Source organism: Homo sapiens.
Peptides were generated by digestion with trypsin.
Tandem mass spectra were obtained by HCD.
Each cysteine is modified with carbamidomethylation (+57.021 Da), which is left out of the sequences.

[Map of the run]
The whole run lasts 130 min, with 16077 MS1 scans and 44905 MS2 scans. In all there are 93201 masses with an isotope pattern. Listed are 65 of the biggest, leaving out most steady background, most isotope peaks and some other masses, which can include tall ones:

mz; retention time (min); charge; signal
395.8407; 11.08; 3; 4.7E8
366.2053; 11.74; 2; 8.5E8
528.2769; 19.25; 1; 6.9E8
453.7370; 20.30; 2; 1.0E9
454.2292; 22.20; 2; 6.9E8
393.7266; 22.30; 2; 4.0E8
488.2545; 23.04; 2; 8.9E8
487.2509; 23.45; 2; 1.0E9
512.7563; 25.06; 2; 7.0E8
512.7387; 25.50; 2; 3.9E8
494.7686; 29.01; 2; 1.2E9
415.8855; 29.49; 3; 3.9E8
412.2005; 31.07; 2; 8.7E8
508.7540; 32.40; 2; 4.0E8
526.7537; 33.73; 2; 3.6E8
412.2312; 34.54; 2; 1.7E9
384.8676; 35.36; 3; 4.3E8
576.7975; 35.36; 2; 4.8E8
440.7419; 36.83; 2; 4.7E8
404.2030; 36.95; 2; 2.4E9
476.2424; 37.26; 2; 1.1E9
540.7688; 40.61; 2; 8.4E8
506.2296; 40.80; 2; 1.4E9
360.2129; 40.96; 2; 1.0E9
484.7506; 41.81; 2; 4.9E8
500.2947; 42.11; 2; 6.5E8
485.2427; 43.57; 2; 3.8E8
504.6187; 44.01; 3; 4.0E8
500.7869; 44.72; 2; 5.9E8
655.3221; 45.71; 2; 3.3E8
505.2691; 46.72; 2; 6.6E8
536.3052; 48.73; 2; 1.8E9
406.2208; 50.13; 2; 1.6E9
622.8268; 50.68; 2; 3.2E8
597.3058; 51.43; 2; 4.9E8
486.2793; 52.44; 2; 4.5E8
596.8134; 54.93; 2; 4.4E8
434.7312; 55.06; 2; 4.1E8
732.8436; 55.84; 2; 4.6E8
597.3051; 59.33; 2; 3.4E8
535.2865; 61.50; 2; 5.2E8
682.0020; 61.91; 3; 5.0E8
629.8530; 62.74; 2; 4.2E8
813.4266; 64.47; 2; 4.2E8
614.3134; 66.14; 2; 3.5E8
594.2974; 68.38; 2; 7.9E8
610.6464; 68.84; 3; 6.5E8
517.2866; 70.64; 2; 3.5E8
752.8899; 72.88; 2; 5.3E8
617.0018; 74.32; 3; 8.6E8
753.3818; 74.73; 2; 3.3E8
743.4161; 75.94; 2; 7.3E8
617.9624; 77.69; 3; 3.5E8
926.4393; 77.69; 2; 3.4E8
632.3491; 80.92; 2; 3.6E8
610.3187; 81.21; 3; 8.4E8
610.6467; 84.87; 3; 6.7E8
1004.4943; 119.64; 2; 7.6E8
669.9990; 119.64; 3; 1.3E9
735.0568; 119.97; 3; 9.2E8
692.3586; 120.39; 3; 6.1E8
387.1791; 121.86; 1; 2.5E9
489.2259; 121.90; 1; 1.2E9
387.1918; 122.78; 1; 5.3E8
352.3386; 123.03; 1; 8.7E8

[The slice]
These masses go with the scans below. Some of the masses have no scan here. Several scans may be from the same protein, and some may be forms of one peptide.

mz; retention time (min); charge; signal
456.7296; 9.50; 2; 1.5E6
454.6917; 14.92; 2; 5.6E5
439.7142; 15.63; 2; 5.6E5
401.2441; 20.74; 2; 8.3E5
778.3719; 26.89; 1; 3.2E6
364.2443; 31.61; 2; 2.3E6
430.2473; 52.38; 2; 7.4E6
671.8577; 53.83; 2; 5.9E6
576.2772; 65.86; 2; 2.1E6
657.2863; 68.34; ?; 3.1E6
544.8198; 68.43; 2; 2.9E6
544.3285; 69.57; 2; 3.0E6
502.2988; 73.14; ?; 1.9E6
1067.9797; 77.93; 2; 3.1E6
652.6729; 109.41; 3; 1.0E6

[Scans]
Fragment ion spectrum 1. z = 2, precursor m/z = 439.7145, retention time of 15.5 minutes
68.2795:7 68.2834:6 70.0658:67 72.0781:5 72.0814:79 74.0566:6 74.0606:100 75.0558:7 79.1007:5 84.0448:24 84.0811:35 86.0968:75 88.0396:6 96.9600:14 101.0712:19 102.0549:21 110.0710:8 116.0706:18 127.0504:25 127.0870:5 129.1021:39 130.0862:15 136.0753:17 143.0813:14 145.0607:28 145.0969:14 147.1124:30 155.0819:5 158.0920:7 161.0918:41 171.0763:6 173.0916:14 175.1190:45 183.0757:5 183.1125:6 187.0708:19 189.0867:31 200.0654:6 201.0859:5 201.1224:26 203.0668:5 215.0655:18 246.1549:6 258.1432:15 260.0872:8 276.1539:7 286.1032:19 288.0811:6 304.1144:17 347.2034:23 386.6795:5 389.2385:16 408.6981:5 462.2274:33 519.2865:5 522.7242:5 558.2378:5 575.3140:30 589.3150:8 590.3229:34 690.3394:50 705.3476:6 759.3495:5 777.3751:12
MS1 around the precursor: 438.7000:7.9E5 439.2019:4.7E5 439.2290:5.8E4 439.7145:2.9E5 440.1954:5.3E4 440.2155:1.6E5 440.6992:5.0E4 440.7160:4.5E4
Peak assignments: 175.1190 y(1) +R; 246.1549 y(2) +A; 347.2034 y(3) +T; 462.2274 y(4) +D; 575.3140 y(5) +L; 690.3394 y(6) +D; 777.3751 y(7) +S; 189.0867 b(2) +TS; 304.1144 b(3) +D; 158.0920 y(1)-NH3; 171.0763 b(2)-H2O; 286.1032 b(3)-H2O; 74.0606 a(1); 161.0918 a(2); 145.0969 internal-TA-CO; 155.0819 internal-TA-H2O; 173.0916 internal-TA; 203.0668 internal-SD; 86.0968 immonium L/I; 88.0396 immonium D
Suggested sequence: TSDLDTAR
Estimated confidence: 99%
Source protein: Junction plakoglobin (JUP, P14923)

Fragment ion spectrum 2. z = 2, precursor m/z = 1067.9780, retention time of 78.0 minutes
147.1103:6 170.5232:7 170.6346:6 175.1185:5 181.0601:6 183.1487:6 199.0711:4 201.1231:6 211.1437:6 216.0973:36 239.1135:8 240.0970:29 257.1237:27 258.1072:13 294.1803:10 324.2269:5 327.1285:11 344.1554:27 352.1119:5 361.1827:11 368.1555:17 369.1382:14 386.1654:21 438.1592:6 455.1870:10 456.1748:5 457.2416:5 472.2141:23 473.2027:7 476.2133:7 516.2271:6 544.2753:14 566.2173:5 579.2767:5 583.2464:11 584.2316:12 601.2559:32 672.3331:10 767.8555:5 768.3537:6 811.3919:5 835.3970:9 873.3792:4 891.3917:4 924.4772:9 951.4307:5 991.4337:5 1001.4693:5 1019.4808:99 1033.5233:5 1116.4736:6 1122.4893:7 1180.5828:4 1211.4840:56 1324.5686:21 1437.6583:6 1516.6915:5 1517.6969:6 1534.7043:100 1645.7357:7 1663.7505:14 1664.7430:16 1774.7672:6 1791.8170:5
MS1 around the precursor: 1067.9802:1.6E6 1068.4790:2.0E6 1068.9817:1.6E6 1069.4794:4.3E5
Peak assignments: no assignments
Suggested sequence: unassigned

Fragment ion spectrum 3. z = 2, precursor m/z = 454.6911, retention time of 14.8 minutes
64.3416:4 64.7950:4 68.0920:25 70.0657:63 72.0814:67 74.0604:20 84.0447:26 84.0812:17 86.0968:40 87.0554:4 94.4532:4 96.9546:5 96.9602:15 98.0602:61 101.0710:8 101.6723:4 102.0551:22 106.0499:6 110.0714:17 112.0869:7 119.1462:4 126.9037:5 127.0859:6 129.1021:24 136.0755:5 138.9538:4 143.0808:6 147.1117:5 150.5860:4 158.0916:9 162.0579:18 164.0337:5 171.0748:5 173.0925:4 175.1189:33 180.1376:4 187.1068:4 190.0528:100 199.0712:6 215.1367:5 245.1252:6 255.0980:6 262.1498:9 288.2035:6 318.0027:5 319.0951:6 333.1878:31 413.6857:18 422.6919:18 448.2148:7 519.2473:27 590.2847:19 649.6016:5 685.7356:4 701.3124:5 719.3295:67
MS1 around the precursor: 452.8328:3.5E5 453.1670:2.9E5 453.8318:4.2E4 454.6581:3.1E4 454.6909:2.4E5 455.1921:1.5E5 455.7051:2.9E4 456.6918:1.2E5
Peak assignments: 175.1189 y(1) +R; 262.1498 y(2) +S; 333.1878 y(3) +A; 448.2148 y(4) +D; 519.2473 y(5) +A; 590.2847 y(6) +A; 719.3295 y(7) +E; 190.0528 b(1) +[Acetyl]-M[Oxidation]; 319.0951 b(2) +E; 158.0916 y(1)-NH3; 245.1252 y(2)-NH3; 701.3124 y(7)-H2O; 255.0980 b(2)-CH4SO; 162.0579 a(1); 422.6919 precursor-CH4SO 2+; 84.0447 immonium E-H2O; 102.0551 immonium E; 112.0869 immonium R-NH3
Suggested sequence: [Acetyl]-M[Oxidation]EAADASR
Estimated confidence: 99%
Source protein: Tripartite motif-containing protein 29 (TRIM29, Q14134)

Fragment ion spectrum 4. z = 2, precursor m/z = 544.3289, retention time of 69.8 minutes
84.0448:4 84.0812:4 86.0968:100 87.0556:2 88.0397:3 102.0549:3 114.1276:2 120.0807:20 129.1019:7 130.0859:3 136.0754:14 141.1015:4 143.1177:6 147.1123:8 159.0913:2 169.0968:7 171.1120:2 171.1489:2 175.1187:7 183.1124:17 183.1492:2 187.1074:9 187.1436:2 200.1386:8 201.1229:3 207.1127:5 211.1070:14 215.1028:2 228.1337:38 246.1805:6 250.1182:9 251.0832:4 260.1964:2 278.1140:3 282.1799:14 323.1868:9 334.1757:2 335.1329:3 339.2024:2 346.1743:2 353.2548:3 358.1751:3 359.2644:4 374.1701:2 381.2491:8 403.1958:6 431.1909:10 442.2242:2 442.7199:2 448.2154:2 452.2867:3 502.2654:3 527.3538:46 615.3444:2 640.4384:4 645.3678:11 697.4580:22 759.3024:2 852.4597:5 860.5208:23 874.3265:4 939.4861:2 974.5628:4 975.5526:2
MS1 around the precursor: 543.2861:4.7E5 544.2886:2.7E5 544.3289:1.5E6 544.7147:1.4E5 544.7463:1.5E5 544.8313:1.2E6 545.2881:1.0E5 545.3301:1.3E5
Peak assignments: 147.1123 y(1) +K; 246.1805 y(2) +V; 359.2644 y(3) +I; 527.3538 y(5) +PA; 640.4384 y(6) +I; 697.4580 y(7) +G; 860.5208 y(8) +Y; 974.5628 y(9) +N; 228.1337 b(2) +LN; 448.2154 b(4) +YG; 129.1019 y(1)-H2O; 130.0859 y(1)-NH3; 211.1070 b(2)-NH3; 374.1701 b(3)-NH3; 431.1909 b(4)-NH3; 200.1386 a(2); 141.1015 internal-PA-CO; 143.1177 internal-GI-CO; 169.0968 internal-PA; 171.1120 internal-GI; 250.1182 internal-NY-CO; 278.1140 internal-NY; 282.1799 internal-IPA; 334.1757 internal-YGI; 335.1329 internal-NYG; 339.2024 internal-GIPA; 381.2491 internal-PAIV; 84.0812 immonium K-NH3; 86.0968 immonium L/I; 87.0556 immonium N; 136.0754 immonium Y
Suggested sequence: LNYGIPAIVK
Estimated confidence: 99%
Source protein: Junction plakoglobin (JUP, P14923)

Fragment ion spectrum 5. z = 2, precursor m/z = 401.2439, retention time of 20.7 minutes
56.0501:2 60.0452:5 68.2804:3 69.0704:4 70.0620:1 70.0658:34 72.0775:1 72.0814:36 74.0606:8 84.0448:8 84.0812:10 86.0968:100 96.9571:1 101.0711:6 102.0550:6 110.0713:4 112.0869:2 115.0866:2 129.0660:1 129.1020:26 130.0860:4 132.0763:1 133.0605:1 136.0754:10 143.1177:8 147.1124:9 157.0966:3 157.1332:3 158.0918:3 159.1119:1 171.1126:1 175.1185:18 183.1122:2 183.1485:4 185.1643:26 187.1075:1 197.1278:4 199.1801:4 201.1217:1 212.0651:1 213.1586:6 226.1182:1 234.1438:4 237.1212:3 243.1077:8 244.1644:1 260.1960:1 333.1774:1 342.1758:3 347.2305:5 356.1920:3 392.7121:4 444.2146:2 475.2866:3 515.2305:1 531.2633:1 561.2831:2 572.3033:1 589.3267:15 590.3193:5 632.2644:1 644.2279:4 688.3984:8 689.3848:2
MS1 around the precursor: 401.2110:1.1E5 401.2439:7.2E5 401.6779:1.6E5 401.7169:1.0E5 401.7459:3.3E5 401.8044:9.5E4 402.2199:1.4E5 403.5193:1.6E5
Peak assignments: 147.1124 y(1) +K; 234.1438 y(2) +S; 347.2305 y(3) +L; 475.2866 y(4) +Q; 589.3267 y(5) +N; 688.3984 y(6) +V; 213.1586 b(2) +IV; 129.1020 y(1)-H2O; 130.0860 y(1)-NH3; 572.3033 y(5)-NH3; 185.1643 a(2); 183.1122 internal-LS-H2O; 201.1217 internal-LS; 243.1077 internal-NQ; 342.1758 internal-VNQ; 356.1920 internal-NQL; 60.0452 immonium S; 72.0814 immonium V; 84.0448 immonium Q-NH3; 84.0812 immonium K-NH3; 86.0968 immonium L/I; 101.0711 immonium Q
Suggested sequence: IVNQLSK
Estimated confidence: 99%
Source protein: Junction plakoglobin (JUP, P14923)

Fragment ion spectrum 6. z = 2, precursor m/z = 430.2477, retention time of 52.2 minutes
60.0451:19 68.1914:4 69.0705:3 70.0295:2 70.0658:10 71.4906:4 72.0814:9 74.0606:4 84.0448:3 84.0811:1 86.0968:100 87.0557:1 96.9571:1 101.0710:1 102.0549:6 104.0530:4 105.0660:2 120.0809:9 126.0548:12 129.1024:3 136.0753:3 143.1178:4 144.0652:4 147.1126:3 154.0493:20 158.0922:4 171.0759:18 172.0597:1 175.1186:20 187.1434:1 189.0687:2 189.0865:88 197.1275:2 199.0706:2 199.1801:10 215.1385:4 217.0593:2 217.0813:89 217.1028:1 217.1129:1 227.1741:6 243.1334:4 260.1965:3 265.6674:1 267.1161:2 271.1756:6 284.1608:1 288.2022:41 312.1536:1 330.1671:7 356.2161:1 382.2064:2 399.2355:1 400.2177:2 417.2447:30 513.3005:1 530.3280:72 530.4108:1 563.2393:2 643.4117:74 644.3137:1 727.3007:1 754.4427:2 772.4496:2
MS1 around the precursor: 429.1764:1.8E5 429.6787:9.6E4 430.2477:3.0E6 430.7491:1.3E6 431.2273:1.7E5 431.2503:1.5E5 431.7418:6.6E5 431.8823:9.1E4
Peak assignments: 175.1186 y(1) +R; 288.2022 y(2) +L; 417.2447 y(3) +Q[Deamidated]; 530.3280 y(4) +L; 265.6674 y(4) 2+; 643.4117 y(5) +L; 772.4496 y(6) +Q[Deamidated]; 217.0813 b(2) +SQ[Deamidated]; 330.1671 b(3) +L; 158.0922 y(1)-NH3; 271.1756 y(2)-NH3; 399.2355 y(3)-H2O; 400.2177 y(3)-NH3; 513.3005 y(4)-NH3; 199.0706 b(2)-H2O; 312.1536 b(3)-H2O; 60.0451 a(1); 189.0865 a(2); 199.1801 internal-LL-CO; 215.1385 internal-Q[Deamidated]L-CO; 227.1741 internal-LL; 243.1334 internal-Q[Deamidated]L; 356.2161 internal-Q[Deamidated]LL; 86.0968 immonium L/I
Suggested sequence: SQ[Deamidated]LLQ[Deamidated]LR
Estimated confidence: 99%
Source protein: Envoplakin (EVPL, Q92817)

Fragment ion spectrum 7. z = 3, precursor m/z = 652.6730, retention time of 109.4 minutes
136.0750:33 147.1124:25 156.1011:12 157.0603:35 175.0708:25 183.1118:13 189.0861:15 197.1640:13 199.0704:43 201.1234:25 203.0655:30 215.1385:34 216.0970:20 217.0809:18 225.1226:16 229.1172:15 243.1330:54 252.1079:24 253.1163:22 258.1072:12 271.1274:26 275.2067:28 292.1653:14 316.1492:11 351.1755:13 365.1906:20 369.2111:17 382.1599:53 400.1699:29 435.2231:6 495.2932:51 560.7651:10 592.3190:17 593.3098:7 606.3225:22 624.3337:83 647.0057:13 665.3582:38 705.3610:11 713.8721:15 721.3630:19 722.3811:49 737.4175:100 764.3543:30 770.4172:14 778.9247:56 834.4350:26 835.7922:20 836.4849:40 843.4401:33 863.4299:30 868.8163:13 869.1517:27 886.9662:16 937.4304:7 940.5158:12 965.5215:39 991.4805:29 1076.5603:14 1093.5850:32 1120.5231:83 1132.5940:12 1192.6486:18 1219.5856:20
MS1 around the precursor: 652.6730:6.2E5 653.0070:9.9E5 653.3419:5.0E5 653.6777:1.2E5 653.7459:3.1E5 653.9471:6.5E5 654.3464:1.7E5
Peak assignments: no assignments
Suggested sequence: not identified

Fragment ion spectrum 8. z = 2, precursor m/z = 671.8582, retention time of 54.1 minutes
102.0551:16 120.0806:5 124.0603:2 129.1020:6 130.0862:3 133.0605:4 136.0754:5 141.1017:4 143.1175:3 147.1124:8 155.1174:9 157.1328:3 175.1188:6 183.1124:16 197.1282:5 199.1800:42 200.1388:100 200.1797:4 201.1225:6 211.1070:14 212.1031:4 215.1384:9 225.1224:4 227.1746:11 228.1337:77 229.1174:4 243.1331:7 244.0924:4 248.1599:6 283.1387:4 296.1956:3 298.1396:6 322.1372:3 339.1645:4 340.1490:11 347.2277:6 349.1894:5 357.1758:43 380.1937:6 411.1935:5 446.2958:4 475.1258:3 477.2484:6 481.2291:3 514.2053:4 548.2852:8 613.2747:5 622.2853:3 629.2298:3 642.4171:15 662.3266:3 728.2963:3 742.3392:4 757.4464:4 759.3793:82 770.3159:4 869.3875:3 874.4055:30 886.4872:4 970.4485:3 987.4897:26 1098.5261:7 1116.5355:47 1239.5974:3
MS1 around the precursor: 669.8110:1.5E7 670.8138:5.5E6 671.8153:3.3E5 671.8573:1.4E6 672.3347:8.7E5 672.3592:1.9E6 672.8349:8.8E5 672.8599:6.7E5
Peak assignments: 147.1124 y(1) +K; 248.1599 y(2) +T; 347.2277 y(3) +V; 446.2958 y(4) +V; 642.4171 y(6) +PV; 757.4464 y(7) +D; 886.4872 y(8) +E; 1116.5355 y(10) +N[Deamidated]D; 227.1746 b(2) +LL; 129.1020 y(1)-H2O; 130.0862 y(1)-NH3; 1098.5261 y(10)-H2O; 199.1800 a(2); 296.1956 internal-PVV; 475.1258 internal-N[Deamidated]DED; 102.0551 immonium E
Suggested sequence: LLN[Deamidated]DEDPVVVTK
Estimated confidence: 98%
Source protein: Junction plakoglobin (JUP, P14923)

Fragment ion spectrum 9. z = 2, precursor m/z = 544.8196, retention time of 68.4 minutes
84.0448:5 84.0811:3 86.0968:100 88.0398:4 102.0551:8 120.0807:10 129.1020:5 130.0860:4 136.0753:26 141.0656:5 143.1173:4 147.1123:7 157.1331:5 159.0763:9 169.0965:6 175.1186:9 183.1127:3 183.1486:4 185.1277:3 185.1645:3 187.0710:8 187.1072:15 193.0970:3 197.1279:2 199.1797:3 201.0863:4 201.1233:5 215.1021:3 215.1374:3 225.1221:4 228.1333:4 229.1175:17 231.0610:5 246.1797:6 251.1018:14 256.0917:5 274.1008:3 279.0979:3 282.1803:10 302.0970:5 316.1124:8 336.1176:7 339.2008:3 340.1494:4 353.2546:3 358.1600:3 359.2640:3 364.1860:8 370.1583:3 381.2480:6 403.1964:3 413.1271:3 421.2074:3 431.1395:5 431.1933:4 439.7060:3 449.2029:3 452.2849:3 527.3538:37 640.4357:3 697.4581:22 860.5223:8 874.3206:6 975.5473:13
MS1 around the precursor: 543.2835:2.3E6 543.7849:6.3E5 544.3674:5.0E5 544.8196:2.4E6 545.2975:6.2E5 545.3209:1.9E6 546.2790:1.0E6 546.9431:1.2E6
Against scan 4, the neutral mass is about 0.98 Da heavier. The peaks in common include that scan's y(1), y(2), y(3), y(5), y(6), y(7) and y(8). Moved by the same mass: that scan's b(2) to 229.1175, b(4) to 449.2029, y(9) to 975.5473.
Peak assignments: 147.1123 y(1) +K; 246.1797 y(2) +V; 359.2640 y(3) +I; 527.3538 y(5) +PA; 640.4357 y(6) +I; 697.4581 y(7) +G; 860.5223 y(8) +Y; 975.5473 y(9) +N[Deamidated]; 229.1175 b(2) +LN[Deamidated]; 449.2029 b(4) +YG; 129.1020 y(1)-H2O; 130.0860 y(1)-NH3; 431.1933 b(4)-H2O; 201.1233 a(2); 364.1860 a(3); 421.2074 a(4); 157.1331 internal-AI-CO; 169.0965 internal-PA; 185.1277 internal-AI; 251.1018 internal-N[Deamidated]Y-CO; 279.0979 internal-N[Deamidated]Y; 282.1803 internal-IPA; 336.1176 internal-N[Deamidated]YG; 339.2008 internal-GIPA; 381.2480 internal-PAIV; 84.0811 immonium K-NH3; 86.0968 immonium L/I; 136.0753 immonium Y
Suggested sequence: LN[Deamidated]YGIPAIVK
Estimated confidence: 99%
Source protein: Junction plakoglobin (JUP, P14923)

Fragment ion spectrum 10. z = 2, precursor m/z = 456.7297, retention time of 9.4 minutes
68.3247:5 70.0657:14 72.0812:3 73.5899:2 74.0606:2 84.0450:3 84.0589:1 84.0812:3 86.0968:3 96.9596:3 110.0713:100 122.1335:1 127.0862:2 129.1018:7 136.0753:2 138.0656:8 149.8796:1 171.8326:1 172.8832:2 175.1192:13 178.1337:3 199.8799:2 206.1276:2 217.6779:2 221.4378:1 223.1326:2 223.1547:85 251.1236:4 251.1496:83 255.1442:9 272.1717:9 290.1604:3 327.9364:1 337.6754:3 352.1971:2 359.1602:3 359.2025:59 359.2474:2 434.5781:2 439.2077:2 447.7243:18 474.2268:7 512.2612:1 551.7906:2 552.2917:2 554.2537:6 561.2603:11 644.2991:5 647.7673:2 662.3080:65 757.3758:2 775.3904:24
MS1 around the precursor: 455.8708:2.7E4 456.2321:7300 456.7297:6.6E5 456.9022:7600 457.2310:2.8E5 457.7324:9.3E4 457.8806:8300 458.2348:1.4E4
Peak assignments: 175.1192 y(1) +R; 272.1717 y(2) +P; 359.2025 y(3) +S; 474.2268 y(4) +N[Deamidated]; 561.2603 y(5) +S; 662.3080 y(6) +T; 775.3904 y(7) +L; 251.1496 b(2) +HL; 352.1971 b(3) +T; 554.2537 b(5) +SN[Deamidated]; 255.1442 y(2)-NH3; 644.2991 y(6)-H2O; 757.3758 y(7)-H2O; 223.1547 a(2); 447.7243 precursor-H2O 2+; 70.0657 immonium P; 74.0606 immonium T; 86.0968 immonium L/I; 110.0713 immonium H
Suggested sequence: HLTSN[Deamidated]SPR
Estimated confidence: 99%
Source protein: Junction plakoglobin (JUP, P14923)

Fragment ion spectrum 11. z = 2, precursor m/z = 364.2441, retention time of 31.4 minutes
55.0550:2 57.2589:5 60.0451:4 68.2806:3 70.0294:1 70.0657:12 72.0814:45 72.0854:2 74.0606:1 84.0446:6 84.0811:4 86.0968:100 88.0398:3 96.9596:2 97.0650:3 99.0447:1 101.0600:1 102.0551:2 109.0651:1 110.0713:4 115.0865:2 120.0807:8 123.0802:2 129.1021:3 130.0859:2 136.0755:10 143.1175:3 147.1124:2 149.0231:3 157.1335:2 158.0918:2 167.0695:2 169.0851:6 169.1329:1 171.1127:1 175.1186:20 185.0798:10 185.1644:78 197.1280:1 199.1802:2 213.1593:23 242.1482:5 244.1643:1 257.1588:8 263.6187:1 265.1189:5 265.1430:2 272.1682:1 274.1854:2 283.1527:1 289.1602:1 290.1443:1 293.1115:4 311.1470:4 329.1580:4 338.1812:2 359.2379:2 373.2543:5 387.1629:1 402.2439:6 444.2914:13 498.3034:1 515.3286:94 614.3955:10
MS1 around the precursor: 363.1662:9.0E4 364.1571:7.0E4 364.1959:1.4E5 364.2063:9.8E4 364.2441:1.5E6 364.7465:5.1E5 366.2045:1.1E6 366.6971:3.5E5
Peak assignments: 175.1186 y(1) +R; 274.1854 y(2) +V; 373.2543 y(3) +V; 444.2914 y(4) +A; 515.3286 y(5) +A; 614.3955 y(6) +V; 213.1593 b(2) +LV; 158.0918 y(1)-NH3; 257.1588 y(2)-NH3; 498.3034 y(5)-NH3; 185.1644 a(2); 143.1175 internal-VA-CO; 171.1127 internal-VA; 242.1482 internal-VAA; 72.0814 immonium V; 86.0968 immonium L/I
Suggested sequence: LVAAVVR
Estimated confidence: 99%
Source protein: Junction plakoglobin (JUP, P14923)

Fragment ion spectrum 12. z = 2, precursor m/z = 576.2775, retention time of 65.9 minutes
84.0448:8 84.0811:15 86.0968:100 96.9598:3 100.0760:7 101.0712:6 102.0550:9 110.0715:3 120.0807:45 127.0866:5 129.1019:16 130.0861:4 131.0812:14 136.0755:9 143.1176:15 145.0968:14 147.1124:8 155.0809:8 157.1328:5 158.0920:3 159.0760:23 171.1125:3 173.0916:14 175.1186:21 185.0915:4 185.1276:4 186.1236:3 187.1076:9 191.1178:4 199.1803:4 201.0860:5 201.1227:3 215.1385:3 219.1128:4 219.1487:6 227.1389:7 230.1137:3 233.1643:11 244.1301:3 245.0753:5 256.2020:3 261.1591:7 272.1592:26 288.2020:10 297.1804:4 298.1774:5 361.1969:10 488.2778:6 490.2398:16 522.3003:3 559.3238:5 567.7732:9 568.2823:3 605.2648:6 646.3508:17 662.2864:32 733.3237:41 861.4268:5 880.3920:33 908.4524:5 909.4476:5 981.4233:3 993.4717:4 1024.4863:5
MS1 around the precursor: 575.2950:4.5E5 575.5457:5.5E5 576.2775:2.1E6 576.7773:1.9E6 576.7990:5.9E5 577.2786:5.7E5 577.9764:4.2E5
Peak assignments: 175.1186 y(1) +R; 361.1969 y(2) +W; 490.2398 y(3) +E; 605.2648 y(4) +N[Deamidated]; 662.2864 y(5) +G; 733.3237 y(6) +A; 880.3920 y(7) +F; 993.4717 y(8) +L; 159.0760 b(2) +SA; 272.1592 b(3) +L; 158.0920 y(1)-NH3; 131.0812 a(2); 157.1328 internal-AL-CO; 185.1276 internal-AL; 191.1178 internal-FA-CO; 219.1128 internal-FA; 233.1643 internal-LF-CO; 245.0753 internal-N[Deamidated]E; 261.1591 internal-LF; 84.0448 immonium E-H2O; 86.0968 immonium L/I; 102.0550 immonium E; 120.0807 immonium F
Suggested sequence: SALFAGN[Deamidated]EWR
Estimated confidence: 99%
Source protein: Tripartite motif-containing protein 29 (TRIM29, Q14134)

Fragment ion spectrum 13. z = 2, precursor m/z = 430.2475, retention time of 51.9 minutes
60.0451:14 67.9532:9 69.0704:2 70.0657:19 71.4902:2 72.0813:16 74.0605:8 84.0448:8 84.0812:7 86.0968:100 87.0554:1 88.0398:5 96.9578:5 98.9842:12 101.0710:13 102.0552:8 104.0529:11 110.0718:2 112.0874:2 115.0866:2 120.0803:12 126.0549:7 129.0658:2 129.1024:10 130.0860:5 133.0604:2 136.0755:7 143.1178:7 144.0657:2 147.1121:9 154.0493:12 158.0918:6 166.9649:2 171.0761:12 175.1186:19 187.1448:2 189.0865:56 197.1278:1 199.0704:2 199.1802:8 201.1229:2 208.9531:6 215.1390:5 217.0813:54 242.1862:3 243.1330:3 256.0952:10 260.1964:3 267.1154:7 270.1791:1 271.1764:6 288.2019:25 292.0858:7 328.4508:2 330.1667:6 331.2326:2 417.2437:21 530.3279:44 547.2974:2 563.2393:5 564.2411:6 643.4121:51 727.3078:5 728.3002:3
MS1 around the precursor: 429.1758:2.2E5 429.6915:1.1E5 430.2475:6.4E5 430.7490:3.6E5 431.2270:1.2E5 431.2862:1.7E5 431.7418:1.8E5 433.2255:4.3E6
Same precursor as scan 6 and at about the same time. Shared peaks include scan 6's b(2), b(3), y(1), y(2), y(3), y(4) and y(5).
Peak assignments: 175.1186 y(1) +R; 288.2019 y(2) +L; 417.2437 y(3) +Q[Deamidated]; 530.3279 y(4) +L; 643.4121 y(5) +L; 217.0813 b(2) +SQ[Deamidated]; 330.1667 b(3) +L; 158.0918 y(1)-NH3; 271.1764 y(2)-NH3; 199.0704 b(2)-H2O; 60.0451 a(1); 189.0865 a(2); 215.1390 internal-Q[Deamidated]L-CO; 243.1330 internal-Q[Deamidated]L; 86.0968 immonium L/I; 112.0874 immonium R-NH3
Suggested sequence: SQ[Deamidated]LLQ[Deamidated]LR
Estimated confidence: 99%
Source protein: Envoplakin (EVPL, Q92817)

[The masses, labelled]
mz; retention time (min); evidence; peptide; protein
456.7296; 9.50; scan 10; HLTSN[Deamidated]SPR; JUP
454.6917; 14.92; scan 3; [Acetyl]-M[Oxidation]EAADASR; TRIM29
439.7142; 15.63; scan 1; TSDLDTAR; JUP
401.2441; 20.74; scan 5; IVNQLSK; JUP
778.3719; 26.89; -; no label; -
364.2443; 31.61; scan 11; LVAAVVR; JUP
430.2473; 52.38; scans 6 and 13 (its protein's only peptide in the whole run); SQ[Deamidated]LLQ[Deamidated]LR; EVPL (rests on one peptide)
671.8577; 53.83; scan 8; LLN[Deamidated]DEDPVVVTK; JUP
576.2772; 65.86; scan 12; SALFAGN[Deamidated]EWR; TRIM29
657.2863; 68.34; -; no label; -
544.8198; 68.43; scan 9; LN[Deamidated]YGIPAIVK; JUP
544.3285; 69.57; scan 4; LNYGIPAIVK; JUP
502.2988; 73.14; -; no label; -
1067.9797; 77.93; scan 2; no label; -
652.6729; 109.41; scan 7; no label; -

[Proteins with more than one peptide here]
- Scans 1, 4, 5, 8, 9, 10 and 11: 6 peptides of Junction plakoglobin (JUP, P14923). These scans cover residues 150-161, 165-171, 185-191, 196-203, 360-367 and 478-487 of its 745 residues.
- Scans 3 and 12: 2 peptides of Tripartite motif-containing protein 29 (TRIM29, Q14134). These scans cover residues 1-8 and 67-76 of its 588 residues.